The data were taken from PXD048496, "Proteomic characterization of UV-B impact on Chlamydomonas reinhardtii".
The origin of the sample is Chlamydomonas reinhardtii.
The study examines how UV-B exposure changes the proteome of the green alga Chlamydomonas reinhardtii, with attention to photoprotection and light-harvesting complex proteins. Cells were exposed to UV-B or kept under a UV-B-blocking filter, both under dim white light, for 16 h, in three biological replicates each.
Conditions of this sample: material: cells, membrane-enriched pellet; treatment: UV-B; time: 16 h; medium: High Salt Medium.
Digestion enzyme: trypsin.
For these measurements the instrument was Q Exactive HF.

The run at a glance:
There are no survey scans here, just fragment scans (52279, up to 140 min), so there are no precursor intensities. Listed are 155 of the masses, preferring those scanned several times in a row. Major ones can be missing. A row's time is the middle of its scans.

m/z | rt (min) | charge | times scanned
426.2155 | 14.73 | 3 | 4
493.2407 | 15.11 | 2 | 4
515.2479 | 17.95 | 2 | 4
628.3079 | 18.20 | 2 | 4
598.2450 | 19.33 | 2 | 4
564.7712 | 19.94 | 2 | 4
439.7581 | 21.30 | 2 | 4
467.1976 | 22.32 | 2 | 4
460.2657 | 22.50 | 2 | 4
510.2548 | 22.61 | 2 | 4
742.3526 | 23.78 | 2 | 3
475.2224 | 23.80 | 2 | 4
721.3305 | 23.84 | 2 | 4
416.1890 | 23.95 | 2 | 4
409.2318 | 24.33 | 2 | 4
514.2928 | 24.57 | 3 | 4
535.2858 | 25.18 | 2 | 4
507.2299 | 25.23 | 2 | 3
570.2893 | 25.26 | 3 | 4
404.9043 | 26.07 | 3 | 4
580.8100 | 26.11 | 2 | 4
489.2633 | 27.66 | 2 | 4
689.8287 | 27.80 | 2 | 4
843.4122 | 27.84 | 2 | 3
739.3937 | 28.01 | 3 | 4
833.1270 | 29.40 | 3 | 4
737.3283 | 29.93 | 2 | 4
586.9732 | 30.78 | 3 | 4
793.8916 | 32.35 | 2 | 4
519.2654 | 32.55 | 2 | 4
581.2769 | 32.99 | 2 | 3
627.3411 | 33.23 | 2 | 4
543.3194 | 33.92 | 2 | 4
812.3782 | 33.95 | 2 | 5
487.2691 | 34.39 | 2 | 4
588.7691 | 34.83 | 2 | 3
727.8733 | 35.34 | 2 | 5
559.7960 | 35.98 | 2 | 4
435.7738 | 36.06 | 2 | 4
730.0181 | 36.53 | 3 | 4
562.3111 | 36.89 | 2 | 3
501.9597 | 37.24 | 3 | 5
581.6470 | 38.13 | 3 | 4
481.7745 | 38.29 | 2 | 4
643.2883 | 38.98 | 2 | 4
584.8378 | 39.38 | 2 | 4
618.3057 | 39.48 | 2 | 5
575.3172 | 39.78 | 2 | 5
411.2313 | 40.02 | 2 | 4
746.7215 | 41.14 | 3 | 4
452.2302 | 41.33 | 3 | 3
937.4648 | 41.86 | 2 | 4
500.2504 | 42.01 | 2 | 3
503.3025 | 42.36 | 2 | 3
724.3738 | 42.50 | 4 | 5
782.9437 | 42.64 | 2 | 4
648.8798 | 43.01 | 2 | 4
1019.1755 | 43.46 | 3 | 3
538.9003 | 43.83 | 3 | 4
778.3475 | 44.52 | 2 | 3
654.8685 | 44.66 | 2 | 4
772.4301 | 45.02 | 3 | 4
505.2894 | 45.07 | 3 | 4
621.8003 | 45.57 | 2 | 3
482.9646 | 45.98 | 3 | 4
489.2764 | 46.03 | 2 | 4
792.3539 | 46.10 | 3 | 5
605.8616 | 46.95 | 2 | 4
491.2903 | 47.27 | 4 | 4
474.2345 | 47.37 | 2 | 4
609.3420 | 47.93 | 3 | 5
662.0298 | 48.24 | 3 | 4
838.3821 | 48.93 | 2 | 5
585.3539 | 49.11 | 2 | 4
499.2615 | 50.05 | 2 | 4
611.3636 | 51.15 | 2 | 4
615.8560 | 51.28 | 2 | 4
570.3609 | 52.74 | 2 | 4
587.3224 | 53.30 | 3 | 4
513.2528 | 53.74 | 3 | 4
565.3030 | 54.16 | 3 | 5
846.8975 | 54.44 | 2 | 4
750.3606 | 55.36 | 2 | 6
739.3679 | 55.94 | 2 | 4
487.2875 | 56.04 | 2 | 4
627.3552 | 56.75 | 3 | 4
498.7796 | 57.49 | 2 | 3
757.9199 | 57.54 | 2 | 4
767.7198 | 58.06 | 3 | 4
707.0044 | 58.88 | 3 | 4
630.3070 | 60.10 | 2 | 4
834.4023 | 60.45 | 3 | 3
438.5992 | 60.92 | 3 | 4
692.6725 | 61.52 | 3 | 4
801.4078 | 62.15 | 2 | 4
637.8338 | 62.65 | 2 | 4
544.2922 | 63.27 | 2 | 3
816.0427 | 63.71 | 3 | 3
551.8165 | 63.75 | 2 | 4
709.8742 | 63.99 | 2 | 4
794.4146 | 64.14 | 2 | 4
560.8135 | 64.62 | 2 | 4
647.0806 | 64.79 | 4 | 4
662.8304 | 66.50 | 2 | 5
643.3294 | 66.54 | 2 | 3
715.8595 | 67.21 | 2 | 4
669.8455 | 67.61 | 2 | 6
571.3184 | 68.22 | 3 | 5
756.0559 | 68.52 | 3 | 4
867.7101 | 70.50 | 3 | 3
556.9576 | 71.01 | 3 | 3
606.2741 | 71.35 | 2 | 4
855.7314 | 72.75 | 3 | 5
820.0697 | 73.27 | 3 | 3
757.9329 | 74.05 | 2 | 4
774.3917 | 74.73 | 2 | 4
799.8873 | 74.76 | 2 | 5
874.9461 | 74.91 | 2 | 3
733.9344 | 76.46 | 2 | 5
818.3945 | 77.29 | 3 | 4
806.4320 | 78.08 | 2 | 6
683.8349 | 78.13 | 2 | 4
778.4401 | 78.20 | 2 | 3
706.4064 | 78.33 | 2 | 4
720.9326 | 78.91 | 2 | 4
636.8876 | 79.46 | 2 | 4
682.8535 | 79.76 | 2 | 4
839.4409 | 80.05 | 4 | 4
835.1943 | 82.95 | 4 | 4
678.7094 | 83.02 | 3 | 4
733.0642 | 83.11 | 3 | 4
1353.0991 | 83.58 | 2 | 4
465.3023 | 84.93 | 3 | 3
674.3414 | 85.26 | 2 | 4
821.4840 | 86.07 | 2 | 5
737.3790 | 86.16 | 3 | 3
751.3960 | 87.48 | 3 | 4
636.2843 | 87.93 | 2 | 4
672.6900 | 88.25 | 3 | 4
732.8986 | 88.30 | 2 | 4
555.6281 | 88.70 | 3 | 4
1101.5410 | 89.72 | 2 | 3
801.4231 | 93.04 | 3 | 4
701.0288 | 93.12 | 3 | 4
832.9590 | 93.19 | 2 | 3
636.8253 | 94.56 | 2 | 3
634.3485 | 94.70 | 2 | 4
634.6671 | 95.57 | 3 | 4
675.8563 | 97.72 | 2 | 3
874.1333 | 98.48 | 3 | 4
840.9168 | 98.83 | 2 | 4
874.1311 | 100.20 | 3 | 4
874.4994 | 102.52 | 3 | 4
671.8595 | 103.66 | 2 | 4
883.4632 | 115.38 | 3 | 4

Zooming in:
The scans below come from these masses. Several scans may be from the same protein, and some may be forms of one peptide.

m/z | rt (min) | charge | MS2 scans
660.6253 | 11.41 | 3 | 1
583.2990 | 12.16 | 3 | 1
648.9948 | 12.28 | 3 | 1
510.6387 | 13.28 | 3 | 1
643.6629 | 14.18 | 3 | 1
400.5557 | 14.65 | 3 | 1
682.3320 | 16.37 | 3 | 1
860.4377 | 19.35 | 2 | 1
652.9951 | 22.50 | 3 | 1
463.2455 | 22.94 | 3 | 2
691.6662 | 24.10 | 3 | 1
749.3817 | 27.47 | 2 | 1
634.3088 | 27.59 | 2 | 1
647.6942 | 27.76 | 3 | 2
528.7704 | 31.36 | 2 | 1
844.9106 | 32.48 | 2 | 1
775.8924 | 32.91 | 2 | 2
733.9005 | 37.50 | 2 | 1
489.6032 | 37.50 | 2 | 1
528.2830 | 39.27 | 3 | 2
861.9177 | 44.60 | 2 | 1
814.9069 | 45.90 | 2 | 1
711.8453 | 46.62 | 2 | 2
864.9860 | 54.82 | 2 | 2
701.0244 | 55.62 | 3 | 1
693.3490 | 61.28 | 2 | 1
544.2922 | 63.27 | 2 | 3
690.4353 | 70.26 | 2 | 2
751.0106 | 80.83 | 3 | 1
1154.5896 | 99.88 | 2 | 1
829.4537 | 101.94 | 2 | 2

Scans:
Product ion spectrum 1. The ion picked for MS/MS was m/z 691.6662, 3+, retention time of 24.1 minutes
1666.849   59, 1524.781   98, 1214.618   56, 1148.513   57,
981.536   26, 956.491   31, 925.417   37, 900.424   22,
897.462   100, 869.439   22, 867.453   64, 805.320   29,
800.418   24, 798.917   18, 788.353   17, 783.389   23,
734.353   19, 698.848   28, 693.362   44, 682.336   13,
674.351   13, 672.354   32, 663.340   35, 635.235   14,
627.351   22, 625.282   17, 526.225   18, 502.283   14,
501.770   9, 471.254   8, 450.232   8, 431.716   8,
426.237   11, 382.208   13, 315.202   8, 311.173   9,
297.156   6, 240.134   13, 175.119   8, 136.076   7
Best hit: not identified

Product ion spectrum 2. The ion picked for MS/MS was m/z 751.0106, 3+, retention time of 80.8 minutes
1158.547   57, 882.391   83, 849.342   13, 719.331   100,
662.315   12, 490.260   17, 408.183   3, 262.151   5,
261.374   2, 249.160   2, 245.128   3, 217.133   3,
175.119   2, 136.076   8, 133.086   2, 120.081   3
Best hit: ADFEATDVPFYLYGGDVESR
Match probability: 90%
Lower-ranked matches: n/a
Ions assigned: 120.081 [imm(F)]; 136.076 [imm(Y)]; 175.119 [y1]; 245.128 [y2-NH3]; 262.151 [y2]; 490.260 [y4]; 662.315 [y6]; 719.331 [y7]; 882.391 [y8]; 1158.547 [y10]

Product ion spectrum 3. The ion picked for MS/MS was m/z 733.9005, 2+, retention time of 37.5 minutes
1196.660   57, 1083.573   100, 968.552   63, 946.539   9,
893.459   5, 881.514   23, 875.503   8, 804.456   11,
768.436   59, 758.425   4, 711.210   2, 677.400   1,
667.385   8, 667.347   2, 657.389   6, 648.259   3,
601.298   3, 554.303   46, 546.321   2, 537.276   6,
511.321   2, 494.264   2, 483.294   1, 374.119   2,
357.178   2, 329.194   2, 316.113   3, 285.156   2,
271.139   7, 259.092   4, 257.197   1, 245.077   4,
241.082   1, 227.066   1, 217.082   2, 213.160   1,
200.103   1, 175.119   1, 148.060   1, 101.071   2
Best hit: AAQLDSITIPQGPR
Match probability: 99%
Lower-ranked matches: n/a
Ions assigned: 101.071 [imm(Q)]; 175.119 [y1]; 200.103 [AQ internal]; 271.139 [b3]; 329.194 [y3]; 357.178 [QLD internal]; 537.276 [y5-NH3]; 554.303 [y5]; 667.385 [y6]; 768.436 [y7]; 881.514 [y8]; 968.552 [y9]; 1083.573 [y10]; 1196.660 [y11]

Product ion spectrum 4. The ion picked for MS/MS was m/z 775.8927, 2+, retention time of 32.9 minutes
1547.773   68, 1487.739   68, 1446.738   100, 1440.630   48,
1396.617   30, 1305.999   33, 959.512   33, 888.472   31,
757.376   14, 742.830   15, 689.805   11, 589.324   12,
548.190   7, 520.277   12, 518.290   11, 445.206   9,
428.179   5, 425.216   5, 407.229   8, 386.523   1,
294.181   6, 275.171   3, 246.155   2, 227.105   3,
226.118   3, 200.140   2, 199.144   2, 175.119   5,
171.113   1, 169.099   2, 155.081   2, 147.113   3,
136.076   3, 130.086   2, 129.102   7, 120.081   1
Best hit: KSNDFAAEVAAATGAK
Match probability: 90%
Lower-ranked matches: n/a
Ions assigned: 120.081 [imm(F)]; 129.102 [y1-H2O]; 130.086 [y1-NH3]; 147.113 [y1]; 200.140 [y2-H2O]; 275.171 [y3]; 428.179 [b4-NH3]; 445.206 [b4]; 518.290 [y6]; 589.324 [y7]; 888.472 [y10]; 959.512 [y11]

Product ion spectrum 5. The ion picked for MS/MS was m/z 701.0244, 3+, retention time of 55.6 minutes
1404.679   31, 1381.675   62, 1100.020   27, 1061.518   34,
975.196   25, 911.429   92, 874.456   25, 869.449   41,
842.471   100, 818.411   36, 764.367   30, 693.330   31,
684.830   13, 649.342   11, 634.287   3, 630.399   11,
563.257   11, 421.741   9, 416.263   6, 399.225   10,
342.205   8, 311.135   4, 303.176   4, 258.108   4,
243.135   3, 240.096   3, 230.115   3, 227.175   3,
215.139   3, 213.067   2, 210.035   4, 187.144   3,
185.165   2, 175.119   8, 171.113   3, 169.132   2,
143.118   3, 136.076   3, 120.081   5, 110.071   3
Best hit: EGAAVTAGFPTGAEPDTILQR
Match probability: 90%
Lower-ranked matches: n/a
Ions assigned: 120.081 [imm(F)]; 175.119 [y1]; 230.115 [a3]; 240.096 [b3-H2O]; 258.108 [b3]; 303.176 [y2]; 311.135 [b4-H2O]; 416.263 [y3]; 421.741 [y7(2+)]; 630.399 [y5]; 649.342 [y12(2+)]; 842.471 [y7]

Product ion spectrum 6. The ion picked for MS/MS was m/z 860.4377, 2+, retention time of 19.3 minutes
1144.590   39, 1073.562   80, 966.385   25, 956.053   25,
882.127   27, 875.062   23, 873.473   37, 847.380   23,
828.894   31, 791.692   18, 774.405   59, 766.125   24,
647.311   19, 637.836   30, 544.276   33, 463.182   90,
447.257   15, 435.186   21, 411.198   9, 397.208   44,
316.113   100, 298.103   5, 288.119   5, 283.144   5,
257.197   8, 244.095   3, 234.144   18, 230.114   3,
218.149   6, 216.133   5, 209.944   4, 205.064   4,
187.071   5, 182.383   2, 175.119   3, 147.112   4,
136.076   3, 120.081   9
Best hit: KANDFAAEVAQQTQAK
Match probability: 90%
Lower-ranked matches: n/a
Ions assigned: 120.081 [imm(F)]; 147.112 [y1]; 218.149 [y2]; 411.198 [b4-H2O]; 447.257 [y4]; 647.311 [b6]; 774.405 [y7]; 847.380 [b8]; 873.473 [y8]; 1073.562 [y10]; 1144.590 [y11]

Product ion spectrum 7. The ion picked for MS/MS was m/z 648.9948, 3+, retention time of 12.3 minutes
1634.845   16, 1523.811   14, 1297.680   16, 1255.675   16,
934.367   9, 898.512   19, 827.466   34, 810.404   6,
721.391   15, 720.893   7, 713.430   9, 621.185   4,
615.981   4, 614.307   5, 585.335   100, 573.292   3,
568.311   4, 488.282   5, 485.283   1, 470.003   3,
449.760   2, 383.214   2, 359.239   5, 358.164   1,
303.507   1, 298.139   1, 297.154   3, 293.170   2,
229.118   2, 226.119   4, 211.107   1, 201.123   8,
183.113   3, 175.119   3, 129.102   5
Best hit: EVEM[Oxidation]GKEDLANKPEAIR
Match probability: 99%
Lower-ranked matches: n/a
Ions assigned: 175.119 [y1]; 201.123 [a2]; 211.107 [b2-H2O]; 229.118 [b2]; 293.170 [y5(2+)]; 298.139 [PEA internal]; 358.164 [b3]; 359.239 [y3]; 449.760 [y8(2+)]; 488.282 [y4]; 568.311 [y5-NH3]; 585.335 [y5]; 713.430 [y6]; 720.893 [y13(2+)]; 827.466 [y7]; 898.512 [y8]; 934.367 [b8]; 1255.675 [y11]; 1523.811 [y14-CH4SO]

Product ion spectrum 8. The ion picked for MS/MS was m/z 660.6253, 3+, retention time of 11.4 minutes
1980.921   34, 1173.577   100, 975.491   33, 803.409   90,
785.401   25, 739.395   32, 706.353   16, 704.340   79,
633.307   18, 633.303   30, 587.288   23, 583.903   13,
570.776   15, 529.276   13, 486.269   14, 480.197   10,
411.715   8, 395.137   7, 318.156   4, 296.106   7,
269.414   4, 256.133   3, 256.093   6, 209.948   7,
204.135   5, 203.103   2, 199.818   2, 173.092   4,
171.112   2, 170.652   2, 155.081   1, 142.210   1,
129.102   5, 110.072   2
Best hit: no confident match

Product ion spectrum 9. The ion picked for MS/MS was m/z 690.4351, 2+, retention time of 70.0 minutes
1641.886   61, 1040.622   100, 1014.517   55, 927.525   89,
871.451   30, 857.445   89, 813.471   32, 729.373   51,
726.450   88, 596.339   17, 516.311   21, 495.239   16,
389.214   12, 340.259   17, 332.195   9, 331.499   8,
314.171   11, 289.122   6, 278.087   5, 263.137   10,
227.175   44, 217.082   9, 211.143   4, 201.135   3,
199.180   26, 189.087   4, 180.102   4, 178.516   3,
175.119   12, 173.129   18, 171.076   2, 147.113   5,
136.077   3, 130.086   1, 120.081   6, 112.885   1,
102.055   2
Best hit: LLILNSPLALNAK
Match probability: 99%
Lower-ranked matches: n/a
Ions assigned: 130.086 [y1-NH3]; 147.113 [y1]; 199.180 [a2]; 211.143 [PL internal]; 227.175 [b2]; 332.195 [y3]; 340.259 [b3]; 516.311 [y5]; 726.450 [y7]; 927.525 [y9]

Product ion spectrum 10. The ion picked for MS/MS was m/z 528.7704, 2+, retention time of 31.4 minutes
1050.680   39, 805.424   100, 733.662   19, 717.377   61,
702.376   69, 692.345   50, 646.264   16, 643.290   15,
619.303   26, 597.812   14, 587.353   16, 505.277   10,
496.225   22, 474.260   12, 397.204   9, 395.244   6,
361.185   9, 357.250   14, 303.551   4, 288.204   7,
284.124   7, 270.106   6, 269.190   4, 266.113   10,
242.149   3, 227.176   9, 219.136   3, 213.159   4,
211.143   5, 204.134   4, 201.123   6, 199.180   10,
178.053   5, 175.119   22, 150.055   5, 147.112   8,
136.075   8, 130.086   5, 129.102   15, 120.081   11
Best hit: EGPADLLADR
Match probability: 99%
Lower-ranked matches: n/a
Ions assigned: 175.119 [y1]; 266.113 [b3-H2O]; 284.124 [b3]; 361.185 [y3]; 474.260 [y4]; 587.353 [y5]; 702.376 [y6]

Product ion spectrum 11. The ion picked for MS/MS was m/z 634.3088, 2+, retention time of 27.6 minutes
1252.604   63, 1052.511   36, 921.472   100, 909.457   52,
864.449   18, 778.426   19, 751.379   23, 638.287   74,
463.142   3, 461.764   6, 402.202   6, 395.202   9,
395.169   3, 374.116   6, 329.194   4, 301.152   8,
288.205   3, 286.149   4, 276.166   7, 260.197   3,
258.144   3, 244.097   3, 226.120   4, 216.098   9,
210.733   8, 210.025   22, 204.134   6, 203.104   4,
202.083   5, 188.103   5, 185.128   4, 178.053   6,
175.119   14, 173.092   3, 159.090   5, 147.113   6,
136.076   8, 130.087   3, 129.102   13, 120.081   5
Best hit: NTMGLIGGEGYR
Match probability: 99%
Lower-ranked matches: n/a
Ions assigned: 136.076 [imm(Y)]; 175.119 [y1]; 188.103 [a2]; 216.098 [b2]; 395.202 [y3]; 638.287 [y6]; 751.379 [y7]; 864.449 [y8]; 921.472 [y9]; 1052.511 [y10]

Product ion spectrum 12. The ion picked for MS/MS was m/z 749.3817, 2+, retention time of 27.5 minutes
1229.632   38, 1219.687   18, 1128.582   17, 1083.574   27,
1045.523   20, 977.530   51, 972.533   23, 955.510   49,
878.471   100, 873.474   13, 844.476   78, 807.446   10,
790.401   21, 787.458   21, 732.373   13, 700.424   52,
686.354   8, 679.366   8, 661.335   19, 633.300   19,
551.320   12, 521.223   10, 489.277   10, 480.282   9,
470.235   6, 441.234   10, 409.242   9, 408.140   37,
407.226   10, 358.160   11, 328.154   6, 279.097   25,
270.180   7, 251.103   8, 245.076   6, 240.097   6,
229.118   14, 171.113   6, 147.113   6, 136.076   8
Best hit: YDELVAQQAAYVK
Match probability: 99%
Lower-ranked matches: n/a
Ions assigned: 136.076 [imm(Y)]; 147.113 [y1]; 245.076 [DE internal]; 251.103 [a2]; 279.097 [b2]; 358.160 [DEL internal]; 408.140 [b3]; 409.242 [y3]; 480.282 [y4]; 489.277 [y9(2+)]; 521.223 [b4]; 551.320 [y5]; 679.366 [y6]; 790.401 [y7-NH3]; 807.446 [y7]; 878.471 [y8]; 977.530 [y9]; 1219.687 [y11]
Likely also present: GLVEQQGSPTEIIK, charge 2, m/z 749.91; its peaks: 171.113 [b2]; 270.180 [b3]; 700.424 [y6]; 787.458 [y7]; 844.476 [y8]; 972.533 [y9]; 1229.632 [y11]

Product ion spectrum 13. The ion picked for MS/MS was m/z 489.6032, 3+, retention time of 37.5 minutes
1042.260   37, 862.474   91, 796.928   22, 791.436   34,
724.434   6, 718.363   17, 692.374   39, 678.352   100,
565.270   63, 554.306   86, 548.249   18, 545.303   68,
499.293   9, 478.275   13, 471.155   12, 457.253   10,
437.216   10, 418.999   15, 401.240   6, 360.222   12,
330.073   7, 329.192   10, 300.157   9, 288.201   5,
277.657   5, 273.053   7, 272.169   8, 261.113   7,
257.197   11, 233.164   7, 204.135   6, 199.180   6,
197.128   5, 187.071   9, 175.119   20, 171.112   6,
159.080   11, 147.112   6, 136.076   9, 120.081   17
Same neutral mass as scan 3, in a different charge state and at about the same time. Recurring here: that scan's y1, y3 and y5.
Best hit: AAQLDSITIPQGPR
Match probability: 90%
Lower-ranked matches: n/a
Ions assigned: 175.119 [y1]; 272.169 [y2]; 277.657 [y5(2+)]; 329.192 [y3]; 457.253 [y4]; 554.306 [y5]
Likely also present: DALLQFDR, charge 2, m/z 489.26; its peaks: 187.071 [b2]; 300.157 [b3]; 437.216 [y3]; 565.270 [y4]; 862.474 [y7]

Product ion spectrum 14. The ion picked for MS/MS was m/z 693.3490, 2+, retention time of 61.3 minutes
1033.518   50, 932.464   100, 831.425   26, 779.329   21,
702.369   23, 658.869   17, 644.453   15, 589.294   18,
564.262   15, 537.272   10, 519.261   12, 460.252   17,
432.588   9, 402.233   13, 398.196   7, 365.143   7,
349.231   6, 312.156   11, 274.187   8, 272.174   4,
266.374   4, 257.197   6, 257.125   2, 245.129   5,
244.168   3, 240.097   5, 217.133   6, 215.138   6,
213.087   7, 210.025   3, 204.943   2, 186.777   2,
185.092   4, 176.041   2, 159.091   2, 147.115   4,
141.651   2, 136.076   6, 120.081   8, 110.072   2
Best hit: [Gln->pyro-Glu]-QQLTTELEGLDR
Match probability: 99%
Lower-ranked matches: n/a
Ions assigned: 215.138 [LT internal]; 240.097 [b2]; 460.252 [y4]; 537.272 [b5-H2O]; 589.294 [y5]; 702.369 [y6]; 831.425 [y7]; 932.464 [y8]; 1033.518 [y9]

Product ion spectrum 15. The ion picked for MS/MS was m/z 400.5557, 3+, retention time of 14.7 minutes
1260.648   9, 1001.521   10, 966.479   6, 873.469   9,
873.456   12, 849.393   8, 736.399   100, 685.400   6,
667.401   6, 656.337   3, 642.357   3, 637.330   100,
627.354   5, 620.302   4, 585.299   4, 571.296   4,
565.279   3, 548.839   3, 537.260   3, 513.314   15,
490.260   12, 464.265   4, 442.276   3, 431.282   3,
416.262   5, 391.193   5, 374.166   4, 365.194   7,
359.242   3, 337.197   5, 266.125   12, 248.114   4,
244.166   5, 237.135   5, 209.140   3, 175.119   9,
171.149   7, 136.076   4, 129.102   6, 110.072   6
Best hit: VVGAHVFVSER
Match probability: 99%
Lower-ranked matches: n/a
Ions assigned: 110.072 [imm(H)]; 171.149 [a2]; 175.119 [y1]; 209.140 [HV-CO internal]; 237.135 [HV internal]; 266.125 [GAH internal]; 365.194 [VGAH internal]; 374.166 [y3-NH3]; 391.193 [y3]; 464.265 [b5]; 490.260 [y4]; 620.302 [y5-NH3]; 637.330 [y5]; 736.399 [y6]; 873.456 [y7]; 1001.521 [y9]

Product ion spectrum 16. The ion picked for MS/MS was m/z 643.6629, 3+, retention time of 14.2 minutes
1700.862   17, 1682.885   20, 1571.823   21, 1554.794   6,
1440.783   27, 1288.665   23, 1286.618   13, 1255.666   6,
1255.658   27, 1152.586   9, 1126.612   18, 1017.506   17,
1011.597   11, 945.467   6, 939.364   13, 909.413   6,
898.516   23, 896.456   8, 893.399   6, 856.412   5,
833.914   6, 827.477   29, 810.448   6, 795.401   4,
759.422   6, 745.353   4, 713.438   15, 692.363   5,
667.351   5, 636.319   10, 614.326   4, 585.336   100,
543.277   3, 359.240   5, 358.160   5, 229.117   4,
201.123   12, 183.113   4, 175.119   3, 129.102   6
Against scan 7, the neutral mass is about 16.00 Da lighter. Shared peaks include scan 7's b3, y1, y3, y5, y6, y7, y8 and y11.
Best hit: EVEMGKEDLANKPEAIR
Match probability: 99%
Lower-ranked matches: n/a
Ions assigned: 175.119 [y1]; 201.123 [a2]; 229.117 [b2]; 358.160 [b3]; 359.240 [y3]; 585.336 [y5]; 713.438 [y6]; 810.448 [y7-NH3]; 827.477 [y7]; 898.516 [y8]; 1011.597 [y9]; 1126.612 [y10]; 1255.666 [y11]; 1440.783 [y13]; 1554.794 [y14-NH3]; 1571.823 [y14]; 1700.862 [y15]

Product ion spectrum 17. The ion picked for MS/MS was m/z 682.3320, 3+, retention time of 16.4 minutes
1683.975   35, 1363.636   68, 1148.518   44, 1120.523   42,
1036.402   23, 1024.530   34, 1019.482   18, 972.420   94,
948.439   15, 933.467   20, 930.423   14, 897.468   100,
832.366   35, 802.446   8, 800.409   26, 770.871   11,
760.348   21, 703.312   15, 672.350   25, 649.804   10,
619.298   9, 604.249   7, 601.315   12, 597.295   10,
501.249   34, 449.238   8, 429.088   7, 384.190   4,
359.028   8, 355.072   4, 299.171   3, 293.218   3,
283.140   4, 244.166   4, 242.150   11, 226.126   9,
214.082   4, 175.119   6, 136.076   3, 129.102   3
Best hit: ERPDVYSTAEPQAAFHAR
Match probability: 98%
Lower-ranked matches: n/a
Ions assigned: 136.076 [imm(Y)]; 175.119 [y1]; 449.238 [y8(2+)]; 597.295 [b5]; 601.315 [y5]; 672.350 [y6]; 760.348 [b6]; 800.409 [y7]; 897.468 [y8]; 930.423 [b8-H2O]; 948.439 [b8]; 1019.482 [b9]; 1120.523 [a10]; 1148.518 [b10]

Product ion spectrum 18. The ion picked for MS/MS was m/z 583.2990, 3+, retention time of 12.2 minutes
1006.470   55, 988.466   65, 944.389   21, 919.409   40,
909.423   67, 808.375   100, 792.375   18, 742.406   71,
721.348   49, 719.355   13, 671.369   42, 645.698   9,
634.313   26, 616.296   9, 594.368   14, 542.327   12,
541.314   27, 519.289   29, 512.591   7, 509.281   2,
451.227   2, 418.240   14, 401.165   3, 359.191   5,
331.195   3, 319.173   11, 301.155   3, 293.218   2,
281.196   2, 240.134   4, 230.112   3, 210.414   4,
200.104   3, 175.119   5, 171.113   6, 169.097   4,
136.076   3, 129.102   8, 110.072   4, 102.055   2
Best hit: KLSAAAEAPTSSDTVSGR
Match probability: 99%
Lower-ranked matches: n/a
Ions assigned: 102.055 [imm(E)]; 169.097 [AP internal]; 175.119 [y1]; 230.112 [SAA internal]; 319.173 [y3]; 418.240 [y4]; 519.289 [y5]; 542.327 [b6]; 616.296 [y6-H2O]; 634.313 [y6]; 671.369 [b7]; 721.348 [y7]; 742.406 [b8]; 808.375 [y8]; 909.423 [y9]; 988.466 [y10-H2O]; 1006.470 [y10]

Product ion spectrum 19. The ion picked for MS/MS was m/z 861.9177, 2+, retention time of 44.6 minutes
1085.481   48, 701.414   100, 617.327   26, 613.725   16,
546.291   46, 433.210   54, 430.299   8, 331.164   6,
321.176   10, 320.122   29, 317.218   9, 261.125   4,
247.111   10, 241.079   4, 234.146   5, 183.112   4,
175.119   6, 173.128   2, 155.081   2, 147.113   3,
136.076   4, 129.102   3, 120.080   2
Best hit: VM[Oxidation]LDM[Oxidation]ADDVPGIISSK
Match probability: 90%
Lower-ranked matches: n/a
Ions assigned: 129.102 [y1-H2O]; 147.113 [y1]; 183.112 [b2-CH4SO]; 234.146 [y2]; 247.111 [b2]; 321.176 [y3]; 701.414 [y7]

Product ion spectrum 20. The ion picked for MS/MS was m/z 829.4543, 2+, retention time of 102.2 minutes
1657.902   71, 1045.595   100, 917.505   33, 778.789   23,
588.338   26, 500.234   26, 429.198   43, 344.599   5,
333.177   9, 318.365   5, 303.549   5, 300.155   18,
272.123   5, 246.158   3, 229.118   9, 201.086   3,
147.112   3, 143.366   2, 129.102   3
Best hit: [Formyl]-TVAEAIKESIAAIGEK
Match probability: 90%
Lower-ranked matches: n/a
Ions assigned: 129.102 [y1-H2O]; 147.112 [y1]; 201.086 [AE internal]; 229.118 [b2]; 272.123 [AEA internal]; 300.155 [b3]; 333.177 [y3]; 429.198 [b4]; 500.234 [b5]; 588.338 [y6]; 917.505 [y9]; 1045.595 [y10]; 1657.902 [p]

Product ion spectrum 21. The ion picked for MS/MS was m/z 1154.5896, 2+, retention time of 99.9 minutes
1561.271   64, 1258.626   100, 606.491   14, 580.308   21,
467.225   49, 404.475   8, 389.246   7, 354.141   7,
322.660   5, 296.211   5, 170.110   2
Best hit: [Gln->pyro-Glu]-QAGNLLLLDEPTNDLDVDTLR
Match probability: 90%
Lower-ranked matches: n/a
Ions assigned: 354.141 [b4]; 389.246 [y3]; 467.225 [b5]; 580.308 [b6]; 1258.626 [y11]

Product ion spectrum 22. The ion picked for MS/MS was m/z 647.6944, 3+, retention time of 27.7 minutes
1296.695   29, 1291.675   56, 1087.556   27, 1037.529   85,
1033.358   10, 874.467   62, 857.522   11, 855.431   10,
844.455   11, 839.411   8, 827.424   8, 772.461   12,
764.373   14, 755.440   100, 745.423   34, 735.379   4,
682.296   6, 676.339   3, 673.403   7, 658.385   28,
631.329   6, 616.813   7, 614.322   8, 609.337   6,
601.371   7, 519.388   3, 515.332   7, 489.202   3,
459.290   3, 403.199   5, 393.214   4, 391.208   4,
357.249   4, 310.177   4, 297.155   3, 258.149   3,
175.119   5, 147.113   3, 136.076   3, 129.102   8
Best hit: LKSATELGATDVPGAAAQLK
Match probability: 90%
Lower-ranked matches: n/a
Ions assigned: 129.102 [y1-H2O]; 147.113 [y1]; 297.155 [PGAA internal]; 459.290 [y4]; 601.371 [y6]; 658.385 [y7]; 755.440 [y8]; 1087.556 [b11]

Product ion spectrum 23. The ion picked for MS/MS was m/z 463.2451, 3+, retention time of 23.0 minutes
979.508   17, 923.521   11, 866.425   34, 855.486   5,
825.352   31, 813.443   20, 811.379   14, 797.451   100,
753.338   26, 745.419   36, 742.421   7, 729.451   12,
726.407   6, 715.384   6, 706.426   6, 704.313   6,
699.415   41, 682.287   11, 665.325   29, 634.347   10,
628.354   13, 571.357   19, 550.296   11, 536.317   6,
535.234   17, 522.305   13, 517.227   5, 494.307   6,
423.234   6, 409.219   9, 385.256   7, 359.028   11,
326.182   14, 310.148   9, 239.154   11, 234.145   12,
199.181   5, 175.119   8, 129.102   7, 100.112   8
Best hit: VATHILAFEGDSK
Match probability: 99%
Lower-ranked matches: n/a
Ions assigned: 129.102 [y1-H2O]; 234.145 [y2]; 310.148 [ATH internal]; 409.219 [b4]; 423.234 [ATHI internal]; 494.307 [a5]; 517.227 [y5-H2O]; 522.305 [b5]; 535.234 [y5]; 706.426 [b7]; 753.338 [y7]; 866.425 [y8]; 979.508 [y9]

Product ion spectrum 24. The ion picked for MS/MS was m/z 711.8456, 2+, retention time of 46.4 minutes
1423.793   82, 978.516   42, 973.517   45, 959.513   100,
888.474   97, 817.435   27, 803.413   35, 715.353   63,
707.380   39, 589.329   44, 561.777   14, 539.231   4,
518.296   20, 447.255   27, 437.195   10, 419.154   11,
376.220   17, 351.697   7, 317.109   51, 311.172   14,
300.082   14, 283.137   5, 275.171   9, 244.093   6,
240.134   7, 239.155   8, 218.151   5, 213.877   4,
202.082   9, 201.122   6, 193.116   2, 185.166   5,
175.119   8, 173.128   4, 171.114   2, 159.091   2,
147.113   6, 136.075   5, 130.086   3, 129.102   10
Compared with scan 4, this peptide measures about 128.09 Da lighter. Recurring here: scan 4's y1, y3, y6, y7, y10 and y11. Moved by the same mass: that scan's b4 to 317.109 (b3 here).
Best hit: SNDFAAEVAAATGAK
Match probability: 99%
Lower-ranked matches: n/a
Ions assigned: 129.102 [y1-H2O]; 130.086 [y1-NH3]; 147.113 [y1]; 171.114 [VA internal]; 201.122 [y2-NH3]; 202.082 [b2]; 218.151 [y2]; 275.171 [y3]; 300.082 [b3-NH3]; 317.109 [b3]; 376.220 [y4]; 447.255 [y5]; 518.296 [y6]; 589.329 [y7]; 817.435 [y9]; 888.474 [y10]; 959.513 [y11]

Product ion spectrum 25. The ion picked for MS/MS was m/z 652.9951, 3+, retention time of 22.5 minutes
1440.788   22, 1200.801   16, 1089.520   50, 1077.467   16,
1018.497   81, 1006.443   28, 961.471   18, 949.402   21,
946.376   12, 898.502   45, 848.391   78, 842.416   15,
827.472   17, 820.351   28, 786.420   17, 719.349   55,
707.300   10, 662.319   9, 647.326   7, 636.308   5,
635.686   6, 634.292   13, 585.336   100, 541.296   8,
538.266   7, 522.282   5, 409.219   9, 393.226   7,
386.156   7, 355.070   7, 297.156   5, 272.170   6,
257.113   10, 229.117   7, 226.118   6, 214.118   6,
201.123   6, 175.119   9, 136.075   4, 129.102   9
Compared with scan 16, this peptide measures about 28.00 Da heavier. The peaks in common include that scan's y1, y5, y7, y8 and y13. Shifted by that mass: scan 16's b2 to 257.113, b3 to 386.156.
Best hit: [Formyl]-EVEMGKEDLANKPEAIR
Match probability: 75%
Lower-ranked matches: something else (prob. 25%)
Ions assigned: 175.119 [y1]; 229.117 [a2]; 257.113 [b2]; 386.156 [b3]; 585.336 [y5]; 647.326 [p-NH3(3+)]; 786.420 [y14(2+)]; 827.472 [y7]; 842.416 [y15-NH3(2+)]; 898.502 [y8]; 946.376 [b8]; 1440.788 [y13]

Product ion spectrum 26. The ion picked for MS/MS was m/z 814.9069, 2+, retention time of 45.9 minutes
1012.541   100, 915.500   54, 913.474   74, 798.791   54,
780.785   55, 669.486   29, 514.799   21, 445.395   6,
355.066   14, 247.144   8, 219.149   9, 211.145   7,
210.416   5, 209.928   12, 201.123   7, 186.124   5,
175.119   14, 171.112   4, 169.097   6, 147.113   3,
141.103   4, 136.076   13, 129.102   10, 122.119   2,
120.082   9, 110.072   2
Best hit: no reliable match

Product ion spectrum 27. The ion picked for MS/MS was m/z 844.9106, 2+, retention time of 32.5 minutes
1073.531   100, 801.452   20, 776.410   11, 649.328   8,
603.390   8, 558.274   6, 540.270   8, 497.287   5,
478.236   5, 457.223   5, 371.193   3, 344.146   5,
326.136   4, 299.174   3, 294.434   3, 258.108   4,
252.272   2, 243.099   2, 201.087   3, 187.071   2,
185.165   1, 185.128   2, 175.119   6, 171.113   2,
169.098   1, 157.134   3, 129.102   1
Best hit: ALGEASSPAEGLQAMEK
Match probability: 90%
Lower-ranked matches: n/a
Ions assigned: 129.102 [y1-H2O]; 157.134 [a2]; 169.098 [PA internal]; 171.113 [LG internal]; 185.128 [b2]; 187.071 [GE internal]; 201.087 [EA internal]; 258.108 [GEA internal]; 299.174 [GLQ internal]; 371.193 [b4]; 478.236 [y4]; 776.410 [y7]; 1073.531 [y10]

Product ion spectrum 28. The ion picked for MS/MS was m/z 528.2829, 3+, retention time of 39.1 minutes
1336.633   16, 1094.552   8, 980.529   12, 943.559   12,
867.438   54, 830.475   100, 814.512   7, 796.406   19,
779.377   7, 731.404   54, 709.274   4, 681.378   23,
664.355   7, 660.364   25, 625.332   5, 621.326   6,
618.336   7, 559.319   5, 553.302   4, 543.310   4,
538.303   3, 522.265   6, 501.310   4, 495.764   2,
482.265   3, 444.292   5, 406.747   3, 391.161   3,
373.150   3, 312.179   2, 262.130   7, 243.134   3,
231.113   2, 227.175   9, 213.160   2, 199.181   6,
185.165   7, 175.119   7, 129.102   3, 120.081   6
Best hit: VIEFNIADQQLHR
Match probability: 99%
Lower-ranked matches: n/a
Ions assigned: 120.081 [imm(F)]; 175.119 [y1]; 185.165 [a2]; 213.160 [b2]; 312.179 [y2]; 373.150 [EFN-H2O internal]; 391.161 [EFN internal]; 621.326 [y10(2+)]; 664.355 [y5-NH3]; 681.378 [y5]; 779.377 [y6-NH3]; 796.406 [y6]; 867.438 [y7]; 980.529 [y8]
Likely also present: ILVATDLVGR, charge 2, m/z 528.82; its peaks: 227.175 [b2]; 444.292 [y4]; 559.319 [y5]; 660.364 [y6]; 731.404 [y7]; 830.475 [y8]; 943.559 [y9]

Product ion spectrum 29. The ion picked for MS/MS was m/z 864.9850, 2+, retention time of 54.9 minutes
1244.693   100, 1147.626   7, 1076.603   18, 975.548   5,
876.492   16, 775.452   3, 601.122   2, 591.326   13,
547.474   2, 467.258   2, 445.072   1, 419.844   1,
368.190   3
Best hit: VAVGGTPATVTAIPFATR
Match probability: 90%
Lower-ranked matches: n/a
Ions assigned: 467.258 [b6-H2O]; 591.326 [y5]; 775.452 [y7]; 876.492 [y8]; 975.548 [y9]; 1076.603 [y10]; 1147.626 [y11]; 1244.693 [y12]

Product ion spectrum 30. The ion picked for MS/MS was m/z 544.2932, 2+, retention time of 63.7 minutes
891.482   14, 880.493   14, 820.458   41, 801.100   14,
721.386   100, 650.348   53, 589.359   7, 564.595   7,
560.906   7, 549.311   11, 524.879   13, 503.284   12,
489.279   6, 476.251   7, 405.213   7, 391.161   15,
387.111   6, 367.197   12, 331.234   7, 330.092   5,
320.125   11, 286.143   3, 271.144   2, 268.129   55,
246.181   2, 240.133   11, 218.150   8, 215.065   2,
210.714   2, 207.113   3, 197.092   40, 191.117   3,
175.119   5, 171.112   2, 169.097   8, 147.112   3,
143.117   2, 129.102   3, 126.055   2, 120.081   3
Best hit: no reliable match

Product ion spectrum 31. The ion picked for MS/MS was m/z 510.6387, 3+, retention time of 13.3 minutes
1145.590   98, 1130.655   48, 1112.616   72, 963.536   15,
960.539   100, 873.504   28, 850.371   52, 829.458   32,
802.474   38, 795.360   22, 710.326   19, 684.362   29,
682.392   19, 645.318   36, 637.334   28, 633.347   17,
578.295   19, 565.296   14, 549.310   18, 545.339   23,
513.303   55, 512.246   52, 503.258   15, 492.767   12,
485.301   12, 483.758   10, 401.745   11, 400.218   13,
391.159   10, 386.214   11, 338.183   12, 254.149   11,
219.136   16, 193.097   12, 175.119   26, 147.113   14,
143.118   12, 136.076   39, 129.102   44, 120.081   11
Best hit: KATVAVSAGTVKELR
Match probability: 90%
Lower-ranked matches: n/a
Ions assigned: 175.119 [y1]; 400.218 [y3-NH3]; 401.745 [y7(2+)]; 545.339 [y4]; 802.474 [y7]; 873.504 [y8]; 960.539 [y9]; 1130.655 [y11]

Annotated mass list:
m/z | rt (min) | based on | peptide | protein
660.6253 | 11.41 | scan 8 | not assigned | -
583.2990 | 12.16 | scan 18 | KLSAAAEAPTSSDTVSGR | GCVT N-terminal domain-containing protein (A0A2K3D614)
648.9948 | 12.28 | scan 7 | EVEM[Oxidation]GKEDLANKPEAIR | PETs
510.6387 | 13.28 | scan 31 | KATVAVSAGTVKELR | PETs
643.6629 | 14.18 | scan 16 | EVEMGKEDLANKPEAIR | PETs
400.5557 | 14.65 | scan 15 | VVGAHVFVSER | Leucine--tRNA ligase (A0A2K3DQF5)
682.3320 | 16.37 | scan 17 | ERPDVYSTAEPQAAFHAR | Uncharacterized protein (A8HVA6)
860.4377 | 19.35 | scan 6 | KANDFAAEVAQQTQAK | PETs
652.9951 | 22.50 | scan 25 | [Formyl]-EVEMGKEDLANKPEAIR (uncertain) | PETs, if the peptide is right
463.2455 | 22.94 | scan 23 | VATHILAFEGDSK | ABC transporter domain-containing protein (A8JCJ9)
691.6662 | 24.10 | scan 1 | not assigned | -
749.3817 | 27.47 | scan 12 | YDELVAQQAAYVK | ABC transporter domain-containing protein (A8JCJ9)
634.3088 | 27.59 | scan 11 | NTMGLIGGEGYR | Uncharacterized protein (A8IWN6)
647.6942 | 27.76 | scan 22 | LKSATELGATDVPGAAAQLK | Uncharacterized protein (A8I274)
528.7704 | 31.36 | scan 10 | EGPADLLADR | Leucine--tRNA ligase (A0A2K3DQF5)
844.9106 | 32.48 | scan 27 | ALGEASSPAEGLQAMEK | Uncharacterized protein (A0A2K3D4M6)
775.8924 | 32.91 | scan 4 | KSNDFAAEVAAATGAK | PETs
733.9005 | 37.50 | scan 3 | AAQLDSITIPQGPR | ABC transporter domain-containing protein (A8JCJ9)
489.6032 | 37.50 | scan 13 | AAQLDSITIPQGPR | ABC transporter domain-containing protein (A8JCJ9)
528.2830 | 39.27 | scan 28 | VIEFNIADQQLHR | Glutamine amidotransferase type-2 domain-containing protein (A0A2K3DE63)
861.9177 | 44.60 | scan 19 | VM[Oxidation]LDM[Oxidation]ADDVPGIISSK | Uncharacterized protein (A8I274)
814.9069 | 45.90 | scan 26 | not assigned | -
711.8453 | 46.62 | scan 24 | SNDFAAEVAAATGAK | PETs
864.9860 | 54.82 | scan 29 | VAVGGTPATVTAIPFATR | GCVT N-terminal domain-containing protein (A0A2K3D614)
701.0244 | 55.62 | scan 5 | EGAAVTAGFPTGAEPDTILQR | Leucine--tRNA ligase (A0A2K3DQF5)
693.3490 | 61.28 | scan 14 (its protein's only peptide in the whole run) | [Gln->pyro-Glu]-QQLTTELEGLDR | Plastid lipid-associated protein/fibrillin conserved domain-containing protein (A0A2K3DY88) (rests on one peptide)
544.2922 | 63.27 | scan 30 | not assigned | -
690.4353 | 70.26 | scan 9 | LLILNSPLALNAK | Uncharacterized protein (A8IWN6)
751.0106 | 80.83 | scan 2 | ADFEATDVPFYLYGGDVESR | PETs
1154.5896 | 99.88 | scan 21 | [Gln->pyro-Glu]-QAGNLLLLDEPTNDLDVDTLR | ABC transporter domain-containing protein (A8JCJ9)
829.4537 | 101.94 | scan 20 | [Formyl]-TVAEAIKESIAAIGEK | PETs

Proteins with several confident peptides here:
- Scans 2, 4, 6, 7, 16, 20, 24 and 31: 7 peptides of Polyprotein of EF-Ts, chloroplastic (PETs, A8J637). These scans cover residues 505-524, 681-697, 759-774, 793-807, 965-980 and 998-1013 of its 1013 residues. Scan 25 may belong here too.
- Scans 3, 12, 13, 21 and 23: 4 peptides of ABC transporter domain-containing protein (CHLRE_07g335400v5, A8JCJ9). These scans cover residues 385-411, 554-574 and 600-612 of its 647 residues.
- Scans 5, 10 and 15: 3 peptides of Leucine--tRNA ligase (CHLRE_06g293582v5, A0A2K3DQF5). These scans cover residues 176-185, 269-289 and 326-336 of its 482 residues.
- Scans 9 and 11: 2 peptides of Uncharacterized protein (CHLRE_03g195200v5, A8IWN6). These scans cover residues 102-113 and 182-194 of its 361 residues.
- Scans 18 and 29: 2 peptides of GCVT N-terminal domain-containing protein (CHLRE_12g552850v5, A0A2K3D614). These scans cover residues 444-479 of its 521 residues.
- Scans 19 and 22: 2 peptides of Uncharacterized protein (CHLRE_02g097650v5, A8I274). These scans cover residues 9-28 and 257-272 of its 421 residues.